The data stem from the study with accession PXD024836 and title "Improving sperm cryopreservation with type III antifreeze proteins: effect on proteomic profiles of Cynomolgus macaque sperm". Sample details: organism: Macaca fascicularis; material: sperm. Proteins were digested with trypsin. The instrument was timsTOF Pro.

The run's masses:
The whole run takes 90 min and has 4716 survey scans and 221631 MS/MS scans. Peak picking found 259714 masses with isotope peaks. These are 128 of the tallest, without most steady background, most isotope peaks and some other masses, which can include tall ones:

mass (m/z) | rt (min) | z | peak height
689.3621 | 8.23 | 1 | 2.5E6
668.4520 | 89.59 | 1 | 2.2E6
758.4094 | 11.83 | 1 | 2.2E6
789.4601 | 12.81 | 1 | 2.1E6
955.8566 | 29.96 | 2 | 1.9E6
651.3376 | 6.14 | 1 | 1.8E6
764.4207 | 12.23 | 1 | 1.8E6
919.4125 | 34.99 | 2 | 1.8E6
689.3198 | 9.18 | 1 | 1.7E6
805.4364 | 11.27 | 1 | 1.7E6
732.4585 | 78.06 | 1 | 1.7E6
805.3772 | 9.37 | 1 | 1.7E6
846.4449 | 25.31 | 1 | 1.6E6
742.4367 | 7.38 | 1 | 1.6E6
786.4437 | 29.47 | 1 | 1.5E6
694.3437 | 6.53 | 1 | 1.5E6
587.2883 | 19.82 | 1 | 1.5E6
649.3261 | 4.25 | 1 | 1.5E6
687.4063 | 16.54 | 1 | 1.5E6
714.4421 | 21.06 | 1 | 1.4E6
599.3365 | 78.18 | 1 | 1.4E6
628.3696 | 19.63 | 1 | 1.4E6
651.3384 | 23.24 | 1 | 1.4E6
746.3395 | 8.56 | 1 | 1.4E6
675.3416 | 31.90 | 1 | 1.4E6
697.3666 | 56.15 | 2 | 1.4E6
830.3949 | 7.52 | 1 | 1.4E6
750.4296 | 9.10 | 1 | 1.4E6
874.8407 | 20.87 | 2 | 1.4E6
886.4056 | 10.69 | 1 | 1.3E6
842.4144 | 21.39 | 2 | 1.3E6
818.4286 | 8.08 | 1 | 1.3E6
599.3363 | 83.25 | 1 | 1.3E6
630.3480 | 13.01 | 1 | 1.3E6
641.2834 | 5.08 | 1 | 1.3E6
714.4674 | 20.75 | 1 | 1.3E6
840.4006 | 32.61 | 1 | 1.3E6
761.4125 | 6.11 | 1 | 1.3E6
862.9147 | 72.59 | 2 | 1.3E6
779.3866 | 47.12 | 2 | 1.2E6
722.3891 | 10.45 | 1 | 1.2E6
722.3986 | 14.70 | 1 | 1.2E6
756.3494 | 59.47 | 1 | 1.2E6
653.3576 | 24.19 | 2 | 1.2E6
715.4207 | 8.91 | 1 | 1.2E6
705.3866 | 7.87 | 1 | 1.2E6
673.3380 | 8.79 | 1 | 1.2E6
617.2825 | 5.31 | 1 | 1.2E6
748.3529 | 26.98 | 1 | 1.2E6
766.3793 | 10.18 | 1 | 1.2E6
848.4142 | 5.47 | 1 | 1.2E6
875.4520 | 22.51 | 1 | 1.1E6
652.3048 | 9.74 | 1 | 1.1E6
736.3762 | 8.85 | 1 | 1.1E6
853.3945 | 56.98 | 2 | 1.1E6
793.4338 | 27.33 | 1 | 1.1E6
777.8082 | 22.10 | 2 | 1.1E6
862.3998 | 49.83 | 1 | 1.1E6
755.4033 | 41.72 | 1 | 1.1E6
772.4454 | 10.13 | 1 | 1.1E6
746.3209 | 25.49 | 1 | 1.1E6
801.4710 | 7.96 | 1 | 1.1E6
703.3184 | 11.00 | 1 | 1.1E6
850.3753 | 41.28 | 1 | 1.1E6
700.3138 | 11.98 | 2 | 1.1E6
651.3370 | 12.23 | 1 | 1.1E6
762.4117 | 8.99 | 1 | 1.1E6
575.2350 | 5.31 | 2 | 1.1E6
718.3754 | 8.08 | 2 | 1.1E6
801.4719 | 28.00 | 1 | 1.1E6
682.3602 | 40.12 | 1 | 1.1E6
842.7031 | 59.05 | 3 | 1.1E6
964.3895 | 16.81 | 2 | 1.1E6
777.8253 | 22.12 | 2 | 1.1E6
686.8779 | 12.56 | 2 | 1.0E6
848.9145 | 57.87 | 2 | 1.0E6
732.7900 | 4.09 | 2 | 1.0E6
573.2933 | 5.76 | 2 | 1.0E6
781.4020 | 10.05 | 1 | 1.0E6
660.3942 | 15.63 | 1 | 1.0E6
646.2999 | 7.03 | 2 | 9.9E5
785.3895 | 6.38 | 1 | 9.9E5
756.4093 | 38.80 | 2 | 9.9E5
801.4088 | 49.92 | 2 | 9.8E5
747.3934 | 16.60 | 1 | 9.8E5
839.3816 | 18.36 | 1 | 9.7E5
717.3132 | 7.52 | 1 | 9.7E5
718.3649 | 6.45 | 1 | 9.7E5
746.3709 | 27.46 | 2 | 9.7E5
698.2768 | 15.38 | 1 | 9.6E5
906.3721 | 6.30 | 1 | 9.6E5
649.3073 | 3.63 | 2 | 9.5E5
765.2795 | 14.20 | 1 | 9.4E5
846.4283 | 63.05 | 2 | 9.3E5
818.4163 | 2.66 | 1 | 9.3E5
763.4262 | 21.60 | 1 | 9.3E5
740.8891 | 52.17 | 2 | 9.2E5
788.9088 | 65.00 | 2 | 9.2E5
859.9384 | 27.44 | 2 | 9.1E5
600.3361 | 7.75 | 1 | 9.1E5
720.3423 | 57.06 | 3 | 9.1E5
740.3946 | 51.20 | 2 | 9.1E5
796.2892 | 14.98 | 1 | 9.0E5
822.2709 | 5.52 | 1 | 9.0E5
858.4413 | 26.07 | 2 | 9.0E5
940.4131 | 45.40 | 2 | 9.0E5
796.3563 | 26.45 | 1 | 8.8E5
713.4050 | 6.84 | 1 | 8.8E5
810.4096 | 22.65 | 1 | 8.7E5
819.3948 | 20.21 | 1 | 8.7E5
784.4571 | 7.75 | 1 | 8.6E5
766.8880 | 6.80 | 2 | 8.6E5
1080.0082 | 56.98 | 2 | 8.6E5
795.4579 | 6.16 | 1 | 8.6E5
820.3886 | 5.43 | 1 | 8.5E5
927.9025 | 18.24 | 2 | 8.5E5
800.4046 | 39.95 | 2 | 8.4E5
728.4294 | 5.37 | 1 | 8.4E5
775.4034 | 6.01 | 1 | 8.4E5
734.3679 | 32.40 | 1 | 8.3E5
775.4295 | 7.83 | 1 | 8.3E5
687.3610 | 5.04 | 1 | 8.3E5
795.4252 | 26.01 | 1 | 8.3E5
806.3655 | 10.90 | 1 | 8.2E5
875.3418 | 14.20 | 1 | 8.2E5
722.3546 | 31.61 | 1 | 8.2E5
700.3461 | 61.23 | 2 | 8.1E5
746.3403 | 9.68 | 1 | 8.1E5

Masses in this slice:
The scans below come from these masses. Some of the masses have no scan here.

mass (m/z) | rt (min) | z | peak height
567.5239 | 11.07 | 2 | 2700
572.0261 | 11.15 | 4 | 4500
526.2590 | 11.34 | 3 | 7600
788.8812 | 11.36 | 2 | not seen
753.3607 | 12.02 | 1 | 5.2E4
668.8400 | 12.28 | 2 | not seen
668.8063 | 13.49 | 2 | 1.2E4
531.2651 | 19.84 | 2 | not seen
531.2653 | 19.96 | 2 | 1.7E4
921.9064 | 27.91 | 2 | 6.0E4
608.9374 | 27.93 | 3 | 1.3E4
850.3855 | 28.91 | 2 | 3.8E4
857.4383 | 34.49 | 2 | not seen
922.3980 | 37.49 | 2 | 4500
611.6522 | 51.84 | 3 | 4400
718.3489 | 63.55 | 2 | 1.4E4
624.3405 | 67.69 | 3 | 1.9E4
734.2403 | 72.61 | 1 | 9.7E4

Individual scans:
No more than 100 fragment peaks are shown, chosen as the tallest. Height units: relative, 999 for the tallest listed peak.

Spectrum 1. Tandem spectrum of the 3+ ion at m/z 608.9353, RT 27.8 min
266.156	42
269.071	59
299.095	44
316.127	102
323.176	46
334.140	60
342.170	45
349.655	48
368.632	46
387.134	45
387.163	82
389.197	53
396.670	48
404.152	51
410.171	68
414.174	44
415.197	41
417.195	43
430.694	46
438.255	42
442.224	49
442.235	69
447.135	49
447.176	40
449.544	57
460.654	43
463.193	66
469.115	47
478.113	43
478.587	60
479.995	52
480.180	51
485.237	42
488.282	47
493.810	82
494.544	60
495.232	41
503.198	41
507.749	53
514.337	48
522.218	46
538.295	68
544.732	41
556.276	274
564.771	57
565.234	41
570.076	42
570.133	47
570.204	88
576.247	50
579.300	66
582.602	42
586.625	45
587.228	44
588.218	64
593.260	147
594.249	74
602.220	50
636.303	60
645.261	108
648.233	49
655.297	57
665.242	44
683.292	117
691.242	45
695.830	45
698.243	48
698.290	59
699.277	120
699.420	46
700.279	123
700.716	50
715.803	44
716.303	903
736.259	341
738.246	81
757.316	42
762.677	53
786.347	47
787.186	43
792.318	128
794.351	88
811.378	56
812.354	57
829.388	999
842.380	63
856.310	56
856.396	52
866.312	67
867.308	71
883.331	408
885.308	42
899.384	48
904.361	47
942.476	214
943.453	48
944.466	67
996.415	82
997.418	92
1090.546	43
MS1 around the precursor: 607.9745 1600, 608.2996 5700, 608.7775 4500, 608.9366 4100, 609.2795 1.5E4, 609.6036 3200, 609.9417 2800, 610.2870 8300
Possible identities: {"NT[Dehydrated]YGTGC[Carbamidomethyl]FLLC[Carbamidomethyl]NTGHK": "very low, 20%", "NTYGT[Dehydrated]GC[Carbamidomethyl]FLLC[Carbamidomethyl]NTGHK": "very low, 20%"}
Too few site-determining ions to place the modification firmly.
Labelled peaks for the leading candidate:
- 266.156: y2-H2O
- 323.176: y3-H2O
- 349.655: y6-H2O^2
- 410.171: internal NTGH
- 415.197: y7^2
- 442.235: y4
- 556.276: y5
- 698.290: y6-H2O
- 699.277: y6-NH3
- 716.303: y6
- 736.259: b7
- 811.378: y7-H2O
- 812.354: y7-NH3
- 829.388: y7
- 866.312: b8-NH3
- 867.308: b8-NH3 M+1
- 883.331: b8
- 942.476: y8
- 996.415: b9
- 997.418: b9 M+1

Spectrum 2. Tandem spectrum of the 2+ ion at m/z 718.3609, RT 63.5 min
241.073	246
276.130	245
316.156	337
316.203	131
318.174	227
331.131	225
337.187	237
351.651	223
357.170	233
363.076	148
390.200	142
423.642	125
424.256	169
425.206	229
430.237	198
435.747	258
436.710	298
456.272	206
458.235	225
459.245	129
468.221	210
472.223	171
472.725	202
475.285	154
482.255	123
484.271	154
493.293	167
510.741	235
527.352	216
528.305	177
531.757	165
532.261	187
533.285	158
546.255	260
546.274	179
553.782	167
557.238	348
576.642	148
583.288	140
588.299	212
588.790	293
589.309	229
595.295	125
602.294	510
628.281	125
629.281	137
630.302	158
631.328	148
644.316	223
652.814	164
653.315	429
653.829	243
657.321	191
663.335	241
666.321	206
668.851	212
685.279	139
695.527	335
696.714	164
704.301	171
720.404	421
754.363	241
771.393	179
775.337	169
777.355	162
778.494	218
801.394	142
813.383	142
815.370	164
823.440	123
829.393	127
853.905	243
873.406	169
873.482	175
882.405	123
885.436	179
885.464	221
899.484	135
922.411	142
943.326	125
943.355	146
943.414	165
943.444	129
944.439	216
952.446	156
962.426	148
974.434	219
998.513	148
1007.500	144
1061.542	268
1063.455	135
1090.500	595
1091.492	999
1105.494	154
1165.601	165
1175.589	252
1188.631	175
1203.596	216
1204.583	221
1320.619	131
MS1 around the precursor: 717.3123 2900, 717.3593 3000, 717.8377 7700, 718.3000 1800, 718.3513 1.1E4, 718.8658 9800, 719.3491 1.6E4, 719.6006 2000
Possible identities: {"APFAAHGYGAFLTL": "medium, 65%"}
Labelled peaks:
- 430.237: a5
- 436.710: b9^2
- 458.235: b5
- 472.223: b10^2
- 472.725: b10^2 M+1
- 475.285: y4-H2O
- 493.293: y4
- 595.295: b6
- 602.294: b12^2
- 652.814: b13^2
- 815.370: b8
- 823.440: y8-H2O
- 943.444: b10
- 1090.500: b11
- 1175.589: a12
- 1203.596: b12

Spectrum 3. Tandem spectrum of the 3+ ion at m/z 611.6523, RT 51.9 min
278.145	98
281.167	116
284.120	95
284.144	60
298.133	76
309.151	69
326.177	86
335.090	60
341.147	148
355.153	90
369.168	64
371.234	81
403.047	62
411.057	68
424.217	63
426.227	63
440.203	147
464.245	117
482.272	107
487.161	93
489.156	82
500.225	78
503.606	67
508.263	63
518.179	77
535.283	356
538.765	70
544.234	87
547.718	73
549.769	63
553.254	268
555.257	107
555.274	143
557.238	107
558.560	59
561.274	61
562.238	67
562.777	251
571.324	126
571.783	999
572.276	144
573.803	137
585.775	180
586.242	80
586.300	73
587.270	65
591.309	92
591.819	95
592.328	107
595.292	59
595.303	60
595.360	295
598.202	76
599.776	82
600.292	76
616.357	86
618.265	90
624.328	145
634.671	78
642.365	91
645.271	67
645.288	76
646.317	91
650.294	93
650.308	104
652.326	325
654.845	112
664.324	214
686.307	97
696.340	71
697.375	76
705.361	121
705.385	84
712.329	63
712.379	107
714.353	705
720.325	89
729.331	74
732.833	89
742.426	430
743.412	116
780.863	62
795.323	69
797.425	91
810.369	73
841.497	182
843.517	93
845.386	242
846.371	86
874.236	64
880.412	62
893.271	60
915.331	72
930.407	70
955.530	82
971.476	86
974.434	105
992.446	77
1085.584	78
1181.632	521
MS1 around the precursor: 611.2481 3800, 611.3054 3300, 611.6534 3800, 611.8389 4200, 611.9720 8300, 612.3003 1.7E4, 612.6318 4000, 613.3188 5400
Possible identities: {"PTAGPEVPENVFLHLGR": "fairly high, 90%"}
Labelled peaks:
- 309.151: b4-H2O
- 424.217: b5
- 482.272: y4
- 553.254: b6
- 591.309: y10^2
- 595.360: y5
- 624.328: a7
- 652.326: b7
- 705.385: y12^2
- 742.426: y6
- 841.497: y7
- 955.530: y8
- 974.434: b10-H2O
- 992.446: b10
- 1181.632: y10

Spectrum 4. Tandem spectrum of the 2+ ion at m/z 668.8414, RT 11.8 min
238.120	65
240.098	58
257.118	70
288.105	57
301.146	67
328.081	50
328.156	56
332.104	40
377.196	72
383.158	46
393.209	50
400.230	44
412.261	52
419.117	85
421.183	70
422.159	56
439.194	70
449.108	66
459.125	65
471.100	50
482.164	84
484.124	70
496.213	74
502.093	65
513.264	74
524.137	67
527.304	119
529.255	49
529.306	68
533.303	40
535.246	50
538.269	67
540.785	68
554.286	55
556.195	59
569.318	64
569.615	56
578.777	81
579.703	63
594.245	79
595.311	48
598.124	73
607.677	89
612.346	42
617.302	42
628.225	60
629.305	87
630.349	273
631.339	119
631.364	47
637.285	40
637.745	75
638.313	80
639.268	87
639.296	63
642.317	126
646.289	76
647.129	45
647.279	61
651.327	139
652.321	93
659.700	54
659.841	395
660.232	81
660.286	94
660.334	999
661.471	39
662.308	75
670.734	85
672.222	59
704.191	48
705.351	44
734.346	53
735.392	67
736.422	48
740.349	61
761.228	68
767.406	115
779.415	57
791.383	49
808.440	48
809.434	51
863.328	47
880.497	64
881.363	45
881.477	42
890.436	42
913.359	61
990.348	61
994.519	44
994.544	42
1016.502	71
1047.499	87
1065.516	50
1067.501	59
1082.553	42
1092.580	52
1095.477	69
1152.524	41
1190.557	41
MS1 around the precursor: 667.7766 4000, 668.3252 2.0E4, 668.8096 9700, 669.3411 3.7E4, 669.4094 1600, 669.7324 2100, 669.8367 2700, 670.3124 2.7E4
Possible identities: {"QQAELHTGSLPR": "medium, 80%"}
Labelled peaks:
- 240.098: b2-NH3
- 257.118: b2
- 328.156: b3
- 439.194: b4-H2O
- 529.306: y5
- 540.785: y10^2
- 612.346: y6-H2O
- 630.349: y6
- 659.841: parent-H2O^2
- 660.334: parent-NH3^2
- 767.406: y7
- 880.497: y8
- 1047.499: b10-H2O
- 1065.516: b10

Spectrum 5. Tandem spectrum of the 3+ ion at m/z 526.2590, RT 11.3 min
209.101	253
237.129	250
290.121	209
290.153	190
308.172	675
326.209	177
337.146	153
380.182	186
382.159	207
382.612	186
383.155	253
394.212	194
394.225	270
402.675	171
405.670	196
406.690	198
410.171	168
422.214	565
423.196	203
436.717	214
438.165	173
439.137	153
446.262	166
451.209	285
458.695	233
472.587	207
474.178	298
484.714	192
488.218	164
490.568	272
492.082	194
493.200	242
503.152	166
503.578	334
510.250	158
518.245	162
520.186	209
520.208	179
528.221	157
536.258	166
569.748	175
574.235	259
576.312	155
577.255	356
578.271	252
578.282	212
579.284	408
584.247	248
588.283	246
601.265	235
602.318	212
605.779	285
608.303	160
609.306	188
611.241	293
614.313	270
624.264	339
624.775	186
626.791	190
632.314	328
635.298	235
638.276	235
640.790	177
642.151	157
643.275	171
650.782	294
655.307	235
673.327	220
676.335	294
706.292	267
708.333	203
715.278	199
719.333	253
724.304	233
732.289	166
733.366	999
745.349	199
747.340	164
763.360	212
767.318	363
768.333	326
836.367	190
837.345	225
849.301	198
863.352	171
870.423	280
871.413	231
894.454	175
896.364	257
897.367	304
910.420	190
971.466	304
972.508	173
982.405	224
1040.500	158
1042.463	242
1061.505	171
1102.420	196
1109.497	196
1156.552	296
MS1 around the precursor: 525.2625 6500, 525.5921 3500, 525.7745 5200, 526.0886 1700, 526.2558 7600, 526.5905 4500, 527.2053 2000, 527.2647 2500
Possible identities: {"AHVNPSTHTENELK": "high, 99%"}
Labelled peaks:
- 209.101: b2
- 290.153: b3-H2O
- 308.172: b3
- 422.214: b4
- 423.196: internal PSTH
- 474.178: internal TENE
- 578.282: y10^2
- 588.283: b6-H2O
- 614.313: y5-H2O
- 626.791: y11-NH3^2
- 632.314: y5
- 635.298: y11^2
- 650.782: b12-NH3^2
- 676.335: y12-NH3^2
- 733.366: y6
- 870.423: y7
- 971.466: y8
- 1040.500: y9-H2O

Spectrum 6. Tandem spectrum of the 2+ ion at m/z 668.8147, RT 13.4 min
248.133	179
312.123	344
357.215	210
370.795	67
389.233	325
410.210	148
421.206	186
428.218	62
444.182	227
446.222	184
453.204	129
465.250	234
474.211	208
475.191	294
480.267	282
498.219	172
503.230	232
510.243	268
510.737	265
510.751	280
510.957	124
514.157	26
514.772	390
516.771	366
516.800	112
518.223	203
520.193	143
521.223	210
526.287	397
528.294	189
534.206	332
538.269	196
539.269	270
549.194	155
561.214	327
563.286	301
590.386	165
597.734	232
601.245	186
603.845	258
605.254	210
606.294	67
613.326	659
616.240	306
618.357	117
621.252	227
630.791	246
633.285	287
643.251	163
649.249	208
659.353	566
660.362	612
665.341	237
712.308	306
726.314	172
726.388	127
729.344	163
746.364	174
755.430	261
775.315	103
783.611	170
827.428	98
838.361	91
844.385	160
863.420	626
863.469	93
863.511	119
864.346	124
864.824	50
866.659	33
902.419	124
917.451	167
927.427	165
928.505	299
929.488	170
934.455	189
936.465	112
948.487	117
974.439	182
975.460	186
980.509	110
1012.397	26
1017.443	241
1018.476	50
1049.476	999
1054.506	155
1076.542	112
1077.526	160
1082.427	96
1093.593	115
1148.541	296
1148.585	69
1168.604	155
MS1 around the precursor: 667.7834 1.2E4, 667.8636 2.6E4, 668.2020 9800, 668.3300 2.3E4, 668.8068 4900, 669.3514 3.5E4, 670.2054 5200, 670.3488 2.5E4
Possible identities: {"STVDAYSSHLKE": "high, 99%"}
Labelled peaks:
- 389.233: y3
- 446.222: a5
- 474.211: b5
- 526.287: y4
- 613.326: y5
- 863.420: y7
- 934.455: y8
- 1049.476: y9
- 1148.541: y10

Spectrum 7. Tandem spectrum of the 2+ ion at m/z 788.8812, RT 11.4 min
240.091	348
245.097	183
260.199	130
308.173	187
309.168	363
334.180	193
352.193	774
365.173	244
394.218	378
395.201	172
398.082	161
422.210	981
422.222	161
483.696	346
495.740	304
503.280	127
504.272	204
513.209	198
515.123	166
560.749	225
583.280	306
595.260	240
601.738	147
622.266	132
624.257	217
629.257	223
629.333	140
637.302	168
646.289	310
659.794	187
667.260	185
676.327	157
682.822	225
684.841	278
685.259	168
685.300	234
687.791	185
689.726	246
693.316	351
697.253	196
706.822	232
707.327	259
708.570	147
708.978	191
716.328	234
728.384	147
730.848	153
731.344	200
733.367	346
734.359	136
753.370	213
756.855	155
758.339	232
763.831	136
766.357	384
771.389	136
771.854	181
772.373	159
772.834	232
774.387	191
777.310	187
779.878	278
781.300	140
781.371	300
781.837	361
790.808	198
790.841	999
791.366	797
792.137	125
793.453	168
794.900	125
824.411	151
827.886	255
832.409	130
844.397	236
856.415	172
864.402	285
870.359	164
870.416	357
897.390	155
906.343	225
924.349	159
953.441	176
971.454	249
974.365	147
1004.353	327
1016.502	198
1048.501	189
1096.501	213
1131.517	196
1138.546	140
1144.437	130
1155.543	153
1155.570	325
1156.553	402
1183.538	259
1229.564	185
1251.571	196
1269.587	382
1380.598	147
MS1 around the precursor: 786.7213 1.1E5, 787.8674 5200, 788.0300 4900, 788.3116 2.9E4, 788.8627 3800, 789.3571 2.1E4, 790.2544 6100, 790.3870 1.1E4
Same neutral mass as scan 5, in a different charge state and at about the same time. Recurring here: scan 5's b3, b4, y6 and y7.
Possible identities: {"AHVNPSTHTENELK": "high, 99%"}
Labelled peaks:
- 260.199: y2
- 308.173: b3
- 394.218: a4
- 422.210: b4
- 503.280: y4
- 676.327: y12-NH3^2
- 684.841: y12^2
- 706.822: b13-H2O^2
- 707.327: b13-NH3^2
- 733.367: y6
- 753.370: y13^2
- 779.878: parent-H2O^2
- 844.397: b8
- 870.416: y7
- 1138.546: y10-NH3
- 1155.570: y10
- 1251.571: y11-H2O
- 1269.587: y11

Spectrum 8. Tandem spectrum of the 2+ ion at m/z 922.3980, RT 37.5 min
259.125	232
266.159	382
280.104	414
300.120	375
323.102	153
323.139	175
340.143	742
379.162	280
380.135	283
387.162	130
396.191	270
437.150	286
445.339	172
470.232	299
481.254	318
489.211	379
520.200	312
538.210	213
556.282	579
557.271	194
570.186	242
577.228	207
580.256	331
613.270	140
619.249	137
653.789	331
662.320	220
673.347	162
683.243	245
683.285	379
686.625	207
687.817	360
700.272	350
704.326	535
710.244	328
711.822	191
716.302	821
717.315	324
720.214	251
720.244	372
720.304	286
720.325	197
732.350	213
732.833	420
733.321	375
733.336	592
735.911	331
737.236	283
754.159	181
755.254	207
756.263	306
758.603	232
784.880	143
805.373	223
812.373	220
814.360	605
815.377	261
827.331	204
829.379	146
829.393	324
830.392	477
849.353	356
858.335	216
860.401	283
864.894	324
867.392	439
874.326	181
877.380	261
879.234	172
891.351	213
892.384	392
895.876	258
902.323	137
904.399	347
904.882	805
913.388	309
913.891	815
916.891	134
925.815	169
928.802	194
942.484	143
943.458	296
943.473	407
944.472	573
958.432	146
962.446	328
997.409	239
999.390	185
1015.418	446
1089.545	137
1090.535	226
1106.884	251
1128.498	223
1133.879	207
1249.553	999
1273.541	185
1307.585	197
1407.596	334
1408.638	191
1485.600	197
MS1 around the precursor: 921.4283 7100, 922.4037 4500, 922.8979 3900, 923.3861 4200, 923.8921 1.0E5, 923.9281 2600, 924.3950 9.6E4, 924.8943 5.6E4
Possible identities: {"N[Deamidated]TYGTGC[Carbamidomethyl]FLLC[Carbamidomethyl]NTGHK": "high, 99%"}
Labelled peaks:
- 266.159: y2-H2O
- 379.162: internal YGTG
- 489.211: internal LC[Carbamidomethyl]NT
- 520.200: b5-H2O
- 538.210: b5
- 556.282: y5
- 577.228: b6-H2O
- 704.326: y12^2
- 716.302: y6
- 732.833: y13^2
- 733.336: y13^2 M+1
- 755.254: b7
- 805.373: y14-H2O^2
- 812.373: y7-NH3
- 814.360: y14^2
- 829.393: y7
- 849.353: b15^2
- 864.894: y15^2
- 902.323: b8
- 913.388: parent-H2O^2
- 913.891: parent-NH3^2
- 942.484: y8
- 997.409: b9-H2O
- 1015.418: b9
- 1089.545: y9
- 1128.498: b10
- 1249.553: y10
- 1485.600: b13-H2O

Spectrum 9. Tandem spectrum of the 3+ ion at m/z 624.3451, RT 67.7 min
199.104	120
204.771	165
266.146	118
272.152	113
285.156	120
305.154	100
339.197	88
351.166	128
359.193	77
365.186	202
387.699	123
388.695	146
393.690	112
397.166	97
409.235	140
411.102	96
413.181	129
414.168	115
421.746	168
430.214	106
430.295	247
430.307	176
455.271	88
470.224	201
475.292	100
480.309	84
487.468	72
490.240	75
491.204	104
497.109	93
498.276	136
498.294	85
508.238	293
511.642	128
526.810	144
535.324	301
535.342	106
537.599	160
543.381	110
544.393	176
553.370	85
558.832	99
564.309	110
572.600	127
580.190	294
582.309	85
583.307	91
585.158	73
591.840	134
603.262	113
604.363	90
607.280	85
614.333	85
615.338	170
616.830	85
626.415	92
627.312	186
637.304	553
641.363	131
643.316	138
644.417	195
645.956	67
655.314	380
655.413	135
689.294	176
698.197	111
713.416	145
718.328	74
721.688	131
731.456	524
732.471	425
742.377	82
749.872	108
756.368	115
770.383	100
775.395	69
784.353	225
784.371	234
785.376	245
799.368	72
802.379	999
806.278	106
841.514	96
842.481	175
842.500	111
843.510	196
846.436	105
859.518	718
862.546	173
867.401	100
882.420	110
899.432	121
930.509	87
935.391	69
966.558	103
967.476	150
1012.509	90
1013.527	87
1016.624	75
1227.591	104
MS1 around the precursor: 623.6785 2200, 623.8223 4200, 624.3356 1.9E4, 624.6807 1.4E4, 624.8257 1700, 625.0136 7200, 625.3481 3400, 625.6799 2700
Possible identities: {"NSLSPTMAPKLSLEVRK": "low, 45%"}
Labelled peaks:
- 535.342: y9^2
- 614.333: b12^2
- 626.415: y5-H2O
- 644.417: y5
- 731.456: y6
- 784.371: b8-H2O
- 802.379: b8
- 882.420: b9-NH3
- 899.432: b9

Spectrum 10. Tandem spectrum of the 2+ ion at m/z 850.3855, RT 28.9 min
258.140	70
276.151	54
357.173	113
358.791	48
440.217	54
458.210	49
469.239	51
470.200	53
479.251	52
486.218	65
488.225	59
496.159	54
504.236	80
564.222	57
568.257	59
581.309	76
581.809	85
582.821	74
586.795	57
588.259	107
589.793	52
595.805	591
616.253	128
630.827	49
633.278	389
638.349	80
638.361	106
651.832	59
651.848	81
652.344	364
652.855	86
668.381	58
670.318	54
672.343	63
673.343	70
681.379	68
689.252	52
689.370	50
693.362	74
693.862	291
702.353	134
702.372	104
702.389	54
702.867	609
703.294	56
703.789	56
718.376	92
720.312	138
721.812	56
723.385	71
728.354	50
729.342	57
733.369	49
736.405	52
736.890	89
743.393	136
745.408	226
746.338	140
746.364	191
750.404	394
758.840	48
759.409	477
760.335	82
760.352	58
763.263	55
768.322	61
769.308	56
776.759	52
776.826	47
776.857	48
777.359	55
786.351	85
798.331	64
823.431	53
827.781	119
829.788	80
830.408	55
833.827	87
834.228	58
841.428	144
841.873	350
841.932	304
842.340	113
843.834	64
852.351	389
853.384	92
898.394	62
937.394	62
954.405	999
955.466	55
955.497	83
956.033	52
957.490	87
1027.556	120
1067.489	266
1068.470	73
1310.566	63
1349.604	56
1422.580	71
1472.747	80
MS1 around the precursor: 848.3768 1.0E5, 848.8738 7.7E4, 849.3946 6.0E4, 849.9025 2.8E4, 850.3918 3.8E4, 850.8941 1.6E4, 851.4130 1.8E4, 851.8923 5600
Possible identities: {"FLENEIGNNTEYEK": "high, 99%"}
Labelled peaks:
- 258.140: y2-H2O
- 276.151: y2
- 357.173: internal LEN
- 504.236: b4
- 568.257: y4
- 616.253: b5-NH3
- 633.278: b5
- 720.312: y12^2
- 728.354: b6-H2O
- 729.342: b6-NH3
- 746.364: b6
- 776.857: y13^2
- 777.359: y13^2 M+1
- 786.351: b7-NH3
- 841.873: parent-NH3^2
- 937.394: y8-NH3
- 954.405: y8
- 1067.489: y9
- 1310.566: y11
- 1422.580: y12-NH3

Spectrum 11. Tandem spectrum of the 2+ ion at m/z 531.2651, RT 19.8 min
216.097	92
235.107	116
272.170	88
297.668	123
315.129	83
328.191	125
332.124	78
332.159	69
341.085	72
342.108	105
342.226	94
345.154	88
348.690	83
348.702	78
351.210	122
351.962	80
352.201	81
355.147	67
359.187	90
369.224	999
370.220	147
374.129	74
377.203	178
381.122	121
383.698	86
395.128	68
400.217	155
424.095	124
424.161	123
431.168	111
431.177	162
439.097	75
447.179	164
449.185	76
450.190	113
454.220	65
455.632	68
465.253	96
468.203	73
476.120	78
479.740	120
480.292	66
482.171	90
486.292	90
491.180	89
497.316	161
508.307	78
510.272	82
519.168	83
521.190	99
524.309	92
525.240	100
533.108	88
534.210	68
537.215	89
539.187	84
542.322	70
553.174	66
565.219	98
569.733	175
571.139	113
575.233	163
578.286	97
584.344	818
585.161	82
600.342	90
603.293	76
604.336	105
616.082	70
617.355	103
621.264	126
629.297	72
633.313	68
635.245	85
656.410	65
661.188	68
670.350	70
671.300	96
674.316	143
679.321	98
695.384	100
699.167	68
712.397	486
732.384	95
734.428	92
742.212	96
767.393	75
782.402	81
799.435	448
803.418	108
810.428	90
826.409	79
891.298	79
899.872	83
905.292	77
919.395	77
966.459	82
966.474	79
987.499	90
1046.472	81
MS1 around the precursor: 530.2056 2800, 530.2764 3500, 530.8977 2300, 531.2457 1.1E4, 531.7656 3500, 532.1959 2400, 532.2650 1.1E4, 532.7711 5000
Possible identities: {"DFSQSKPPR": "high, 99%"}
Labelled peaks:
- 235.107: a2
- 272.170: y2
- 332.124: b3-H2O
- 351.210: y3-H2O
- 352.201: y3-NH3
- 369.224: y3
- 400.217: y7^2
- 465.253: y8-NH3^2
- 480.292: y4-NH3
- 497.316: y4
- 565.219: b5
- 584.344: y5
- 695.384: y6-NH3
- 712.397: y6
- 782.402: y7-NH3
- 799.435: y7

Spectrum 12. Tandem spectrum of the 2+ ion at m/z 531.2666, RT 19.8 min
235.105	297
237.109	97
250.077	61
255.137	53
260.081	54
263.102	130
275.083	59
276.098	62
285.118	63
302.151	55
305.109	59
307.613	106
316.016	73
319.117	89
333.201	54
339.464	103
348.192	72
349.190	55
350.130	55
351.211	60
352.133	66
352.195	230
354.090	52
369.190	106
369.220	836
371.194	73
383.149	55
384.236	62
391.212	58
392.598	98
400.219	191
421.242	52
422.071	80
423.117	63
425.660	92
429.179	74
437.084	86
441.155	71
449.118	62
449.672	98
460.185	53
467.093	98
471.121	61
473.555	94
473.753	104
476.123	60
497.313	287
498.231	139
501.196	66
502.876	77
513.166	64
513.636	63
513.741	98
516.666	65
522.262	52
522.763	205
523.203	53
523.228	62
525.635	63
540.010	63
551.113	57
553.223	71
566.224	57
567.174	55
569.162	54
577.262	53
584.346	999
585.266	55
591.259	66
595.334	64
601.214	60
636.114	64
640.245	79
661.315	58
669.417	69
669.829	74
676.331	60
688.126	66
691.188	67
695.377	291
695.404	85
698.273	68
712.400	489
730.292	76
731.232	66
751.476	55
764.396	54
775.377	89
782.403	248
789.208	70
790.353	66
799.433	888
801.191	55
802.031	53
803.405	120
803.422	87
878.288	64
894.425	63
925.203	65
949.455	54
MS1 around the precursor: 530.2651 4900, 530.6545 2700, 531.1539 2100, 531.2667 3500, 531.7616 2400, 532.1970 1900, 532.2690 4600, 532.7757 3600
Same precursor as scan 11 and at about the same time. Shared peaks include that scan's y3, y4, y5, y6, y7 and y7^2.
Possible identities: {"DFSQSKPPR": "high, 99%"}
Labelled peaks:
- 235.105: a2
- 263.102: b2
- 348.192: y6-NH3^2
- 350.130: b3
- 351.211: y3-H2O
- 352.195: y3-NH3
- 369.220: y3
- 391.212: y7-H2O^2
- 400.219: y7^2
- 473.753: y8^2
- 497.313: y4
- 522.262: parent-H2O^2
- 584.346: y5
- 695.377: y6-NH3
- 712.400: y6
- 782.403: y7-NH3
- 799.433: y7

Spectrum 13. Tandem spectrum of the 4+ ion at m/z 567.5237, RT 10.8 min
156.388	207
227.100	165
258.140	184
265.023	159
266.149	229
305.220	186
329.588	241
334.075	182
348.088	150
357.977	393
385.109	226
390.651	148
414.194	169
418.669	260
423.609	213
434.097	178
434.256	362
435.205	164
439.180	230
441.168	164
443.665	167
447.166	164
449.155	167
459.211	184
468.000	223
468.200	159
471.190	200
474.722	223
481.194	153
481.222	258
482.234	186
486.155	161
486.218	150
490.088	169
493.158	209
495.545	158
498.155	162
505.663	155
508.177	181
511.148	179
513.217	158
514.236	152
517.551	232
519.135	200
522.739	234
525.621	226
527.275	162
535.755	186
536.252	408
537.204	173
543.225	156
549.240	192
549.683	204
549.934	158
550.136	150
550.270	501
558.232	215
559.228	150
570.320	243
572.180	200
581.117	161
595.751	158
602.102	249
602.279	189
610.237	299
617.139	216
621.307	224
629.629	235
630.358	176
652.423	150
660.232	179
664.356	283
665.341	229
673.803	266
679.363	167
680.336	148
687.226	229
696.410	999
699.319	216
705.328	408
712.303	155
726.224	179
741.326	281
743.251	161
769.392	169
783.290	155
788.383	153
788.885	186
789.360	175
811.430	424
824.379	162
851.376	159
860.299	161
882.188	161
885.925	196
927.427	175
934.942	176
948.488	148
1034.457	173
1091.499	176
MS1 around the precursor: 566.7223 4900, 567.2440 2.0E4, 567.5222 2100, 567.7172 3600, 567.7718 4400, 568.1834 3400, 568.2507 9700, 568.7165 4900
Possible identities: {"HFPPAAATDT[Dehydrated]AADAHDPARPGAK": "very low, 20%", "HFPPAAATDTAAD[Dehydrated]AHDPARPGAK": "very low, 15%"}
Too few site-determining ions to place the modification firmly.
Labelled peaks for the leading candidate:
- 258.140: y3-NH3
- 486.218: b15^3
- 522.739: b11-H2O^2
- 550.270: b5
- 621.307: b6
- 680.336: y14^2
- 696.410: y7
- 811.430: y8
- 885.925: y19-H2O^2
- 934.942: y20-NH3^2
- 948.488: y9

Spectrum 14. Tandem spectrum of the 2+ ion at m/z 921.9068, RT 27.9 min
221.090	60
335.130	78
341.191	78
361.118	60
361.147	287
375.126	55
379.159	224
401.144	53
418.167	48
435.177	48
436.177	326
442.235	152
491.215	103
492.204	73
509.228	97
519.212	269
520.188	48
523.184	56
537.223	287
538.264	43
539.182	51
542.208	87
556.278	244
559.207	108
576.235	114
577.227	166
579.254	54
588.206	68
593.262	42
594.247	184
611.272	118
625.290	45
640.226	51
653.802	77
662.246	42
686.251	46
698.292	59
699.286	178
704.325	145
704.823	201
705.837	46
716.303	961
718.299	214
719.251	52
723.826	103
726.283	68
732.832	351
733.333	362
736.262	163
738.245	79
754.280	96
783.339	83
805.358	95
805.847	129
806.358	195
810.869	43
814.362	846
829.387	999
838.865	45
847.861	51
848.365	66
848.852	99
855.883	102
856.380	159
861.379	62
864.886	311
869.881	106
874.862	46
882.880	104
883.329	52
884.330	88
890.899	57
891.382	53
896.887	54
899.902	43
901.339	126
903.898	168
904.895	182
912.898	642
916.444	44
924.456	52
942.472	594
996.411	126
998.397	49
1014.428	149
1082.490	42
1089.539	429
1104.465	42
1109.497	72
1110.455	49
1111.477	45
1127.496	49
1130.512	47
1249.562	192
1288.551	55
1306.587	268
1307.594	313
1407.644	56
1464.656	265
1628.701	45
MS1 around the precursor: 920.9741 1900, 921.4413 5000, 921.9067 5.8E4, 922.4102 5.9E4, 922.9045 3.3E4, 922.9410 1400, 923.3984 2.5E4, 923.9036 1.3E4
Against scan 8, this peptide measures about 0.98 Da lighter. The peaks in common include scan 8's y7, y8, y9, y10, y12^2, y13^2, y14^2 and y15^2. Moved by the same mass: scan 8's b5 to 537.223, b7 to 754.280, b8 to 901.339, b9 to 1014.428, b10 to 1127.496.
Possible identities: {"NTYGTGC[Carbamidomethyl]FLLC[Carbamidomethyl]NTGHK": "high, 99%"}
Labelled peaks:
- 221.090: internal YG
- 341.191: y3
- 361.147: b3-H2O
- 379.159: b3
- 418.167: b4-H2O
- 436.177: b4
- 442.235: y4
- 509.228: a5
- 519.212: b5-H2O
- 520.188: b5-NH3
- 537.223: b5
- 538.264: y5-H2O
- 556.278: y5
- 576.235: b6-H2O
- 577.227: b6-NH3
- 594.247: b6
- 625.290: y10^2
- 653.802: y11^2
- 698.292: y6-H2O
- 699.286: y6-NH3
- 704.325: y12^2
- 704.823: y12^2 M+1
- 716.303: y6
- 723.826: y13-H2O^2
- 726.283: a7
- 732.832: y13^2
- 733.333: y13^2 M+1
- 736.262: b7-H2O
- 754.280: b7
- 805.358: y14-H2O^2
- 805.847: y14-NH3^2
- 814.362: y14^2
- 829.387: y7
- 848.852: b15^2
- 855.883: y15-H2O^2
- 856.380: y15-NH3^2
- 864.886: y15^2
- 883.329: b8-H2O
- 884.330: b8-NH3
- 901.339: b8
- 912.898: parent-H2O^2
- 924.456: y8-H2O
- 942.472: y8
- 996.411: b9-H2O
- 1014.428: b9
- 1089.539: y9
- 1109.497: b10-H2O
- 1127.496: b10
- 1249.562: y10
- 1306.587: y11
- 1307.594: y11 M+1
- 1407.644: y12
- 1464.656: y13

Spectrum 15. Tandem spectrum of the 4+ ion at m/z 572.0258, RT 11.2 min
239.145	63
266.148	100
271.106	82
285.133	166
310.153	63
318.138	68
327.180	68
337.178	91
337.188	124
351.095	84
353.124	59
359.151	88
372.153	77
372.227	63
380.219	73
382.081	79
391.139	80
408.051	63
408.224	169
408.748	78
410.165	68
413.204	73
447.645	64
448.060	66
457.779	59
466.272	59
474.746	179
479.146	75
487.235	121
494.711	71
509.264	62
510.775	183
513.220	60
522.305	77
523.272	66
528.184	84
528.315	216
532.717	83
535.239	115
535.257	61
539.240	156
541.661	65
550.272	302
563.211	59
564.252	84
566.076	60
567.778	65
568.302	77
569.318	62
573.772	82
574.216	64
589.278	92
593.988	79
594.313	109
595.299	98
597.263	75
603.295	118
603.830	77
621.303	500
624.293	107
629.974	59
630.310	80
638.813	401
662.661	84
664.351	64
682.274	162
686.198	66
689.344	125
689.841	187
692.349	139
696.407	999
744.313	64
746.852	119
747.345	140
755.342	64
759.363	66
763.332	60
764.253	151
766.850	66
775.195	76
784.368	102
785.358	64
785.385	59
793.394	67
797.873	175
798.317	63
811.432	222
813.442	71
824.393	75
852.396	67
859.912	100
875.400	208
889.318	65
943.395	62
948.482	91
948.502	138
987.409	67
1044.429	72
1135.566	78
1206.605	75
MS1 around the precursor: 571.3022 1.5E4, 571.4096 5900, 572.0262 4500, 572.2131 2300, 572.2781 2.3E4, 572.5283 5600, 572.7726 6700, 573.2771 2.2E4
Possible identities: {"HFPPAAATDTAADAHDPARPGAK": "high, 99%"}
Labelled peaks:
- 266.148: internal PPA
- 285.133: b2
- 359.151: internal AATD
- 372.227: y4
- 474.746: y9^2
- 509.264: internal PPAAAT
- 528.315: y5
- 550.272: b5
- 567.778: y11^2
- 603.295: y12^2
- 621.303: b6
- 630.310: y13-NH3^2
- 638.813: y13^2
- 664.351: a7
- 689.344: y14^2
- 689.841: y14^2 M+1
- 692.349: b7
- 696.407: y7
- 746.852: y15^2
- 793.394: b8
- 811.432: y8
- 824.393: y17-NH3^2
- 859.912: y18-NH3^2
- 948.502: y9

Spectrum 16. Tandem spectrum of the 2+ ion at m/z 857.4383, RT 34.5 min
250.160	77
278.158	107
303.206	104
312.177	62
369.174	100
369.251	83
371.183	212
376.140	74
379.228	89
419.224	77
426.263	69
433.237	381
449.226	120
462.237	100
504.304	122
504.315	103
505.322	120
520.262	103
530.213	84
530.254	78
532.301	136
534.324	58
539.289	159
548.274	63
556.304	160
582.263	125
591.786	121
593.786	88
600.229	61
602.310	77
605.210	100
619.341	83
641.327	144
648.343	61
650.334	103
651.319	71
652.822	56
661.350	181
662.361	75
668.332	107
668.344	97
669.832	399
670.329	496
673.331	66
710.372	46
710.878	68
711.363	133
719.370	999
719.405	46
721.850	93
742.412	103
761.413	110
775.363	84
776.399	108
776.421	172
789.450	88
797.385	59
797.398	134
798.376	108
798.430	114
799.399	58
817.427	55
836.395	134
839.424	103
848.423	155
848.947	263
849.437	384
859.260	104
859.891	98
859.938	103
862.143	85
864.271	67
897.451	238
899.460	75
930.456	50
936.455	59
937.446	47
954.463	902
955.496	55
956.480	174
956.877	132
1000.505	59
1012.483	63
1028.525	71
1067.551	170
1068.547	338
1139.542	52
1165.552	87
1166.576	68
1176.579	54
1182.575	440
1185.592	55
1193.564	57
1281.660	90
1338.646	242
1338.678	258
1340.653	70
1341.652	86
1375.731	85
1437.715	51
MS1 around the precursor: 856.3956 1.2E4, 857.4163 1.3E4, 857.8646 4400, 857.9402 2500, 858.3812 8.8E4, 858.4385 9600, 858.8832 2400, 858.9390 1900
Possible identities: {"YLVGVDLGTQENIHR": "high, 99%"}
Labelled peaks:
- 312.177: y2
- 433.237: b4
- 449.226: y7^2
- 504.315: a5
- 532.301: b5
- 591.786: y10^2
- 641.327: y11^2
- 650.334: y5-H2O
- 651.319: y5-NH3
- 668.344: y5
- 669.832: y12^2
- 670.329: y12^2 M+1
- 710.372: y13-H2O^2
- 710.878: y13-H2O^2 M+1
- 719.370: y13^2
- 742.412: b7-H2O
- 789.450: a8
- 817.427: b8
- 848.423: parent-H2O^2
- 848.947: parent-NH3^2
- 897.451: y7
- 936.455: y8-H2O
- 937.446: y8-NH3
- 954.463: y8
- 1028.525: b10-H2O
- 1067.551: y9
- 1165.552: y10-NH3
- 1182.575: y10
- 1281.660: y11
- 1338.678: y12
- 1437.715: y13

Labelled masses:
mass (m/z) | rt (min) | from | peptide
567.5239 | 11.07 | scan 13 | HFPPAAATDT[Dehydrated]AADAHDPARPGAK (only a guess)
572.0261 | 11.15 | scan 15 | HFPPAAATDTAADAHDPARPGAK
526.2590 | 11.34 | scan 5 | AHVNPSTHTENELK
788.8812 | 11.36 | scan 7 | AHVNPSTHTENELK
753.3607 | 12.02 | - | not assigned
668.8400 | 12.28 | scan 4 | QQAELHTGSLPR (uncertain)
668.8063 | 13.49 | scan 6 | STVDAYSSHLKE
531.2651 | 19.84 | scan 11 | DFSQSKPPR
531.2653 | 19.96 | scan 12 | DFSQSKPPR
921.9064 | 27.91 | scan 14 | NTYGTGC[Carbamidomethyl]FLLC[Carbamidomethyl]NTGHK
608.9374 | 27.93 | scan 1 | NT[Dehydrated]YGTGC[Carbamidomethyl]FLLC[Carbamidomethyl]NTGHK (only a guess)
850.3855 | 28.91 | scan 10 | FLENEIGNNTEYEK
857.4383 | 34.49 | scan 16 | YLVGVDLGTQENIHR
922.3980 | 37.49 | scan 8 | N[Deamidated]TYGTGC[Carbamidomethyl]FLLC[Carbamidomethyl]NTGHK
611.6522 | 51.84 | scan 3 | PTAGPEVPENVFLHLGR
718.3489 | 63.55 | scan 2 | APFAAHGYGAFLTL (uncertain)
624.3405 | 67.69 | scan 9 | NSLSPTMAPKLSLEVRK (only a guess)
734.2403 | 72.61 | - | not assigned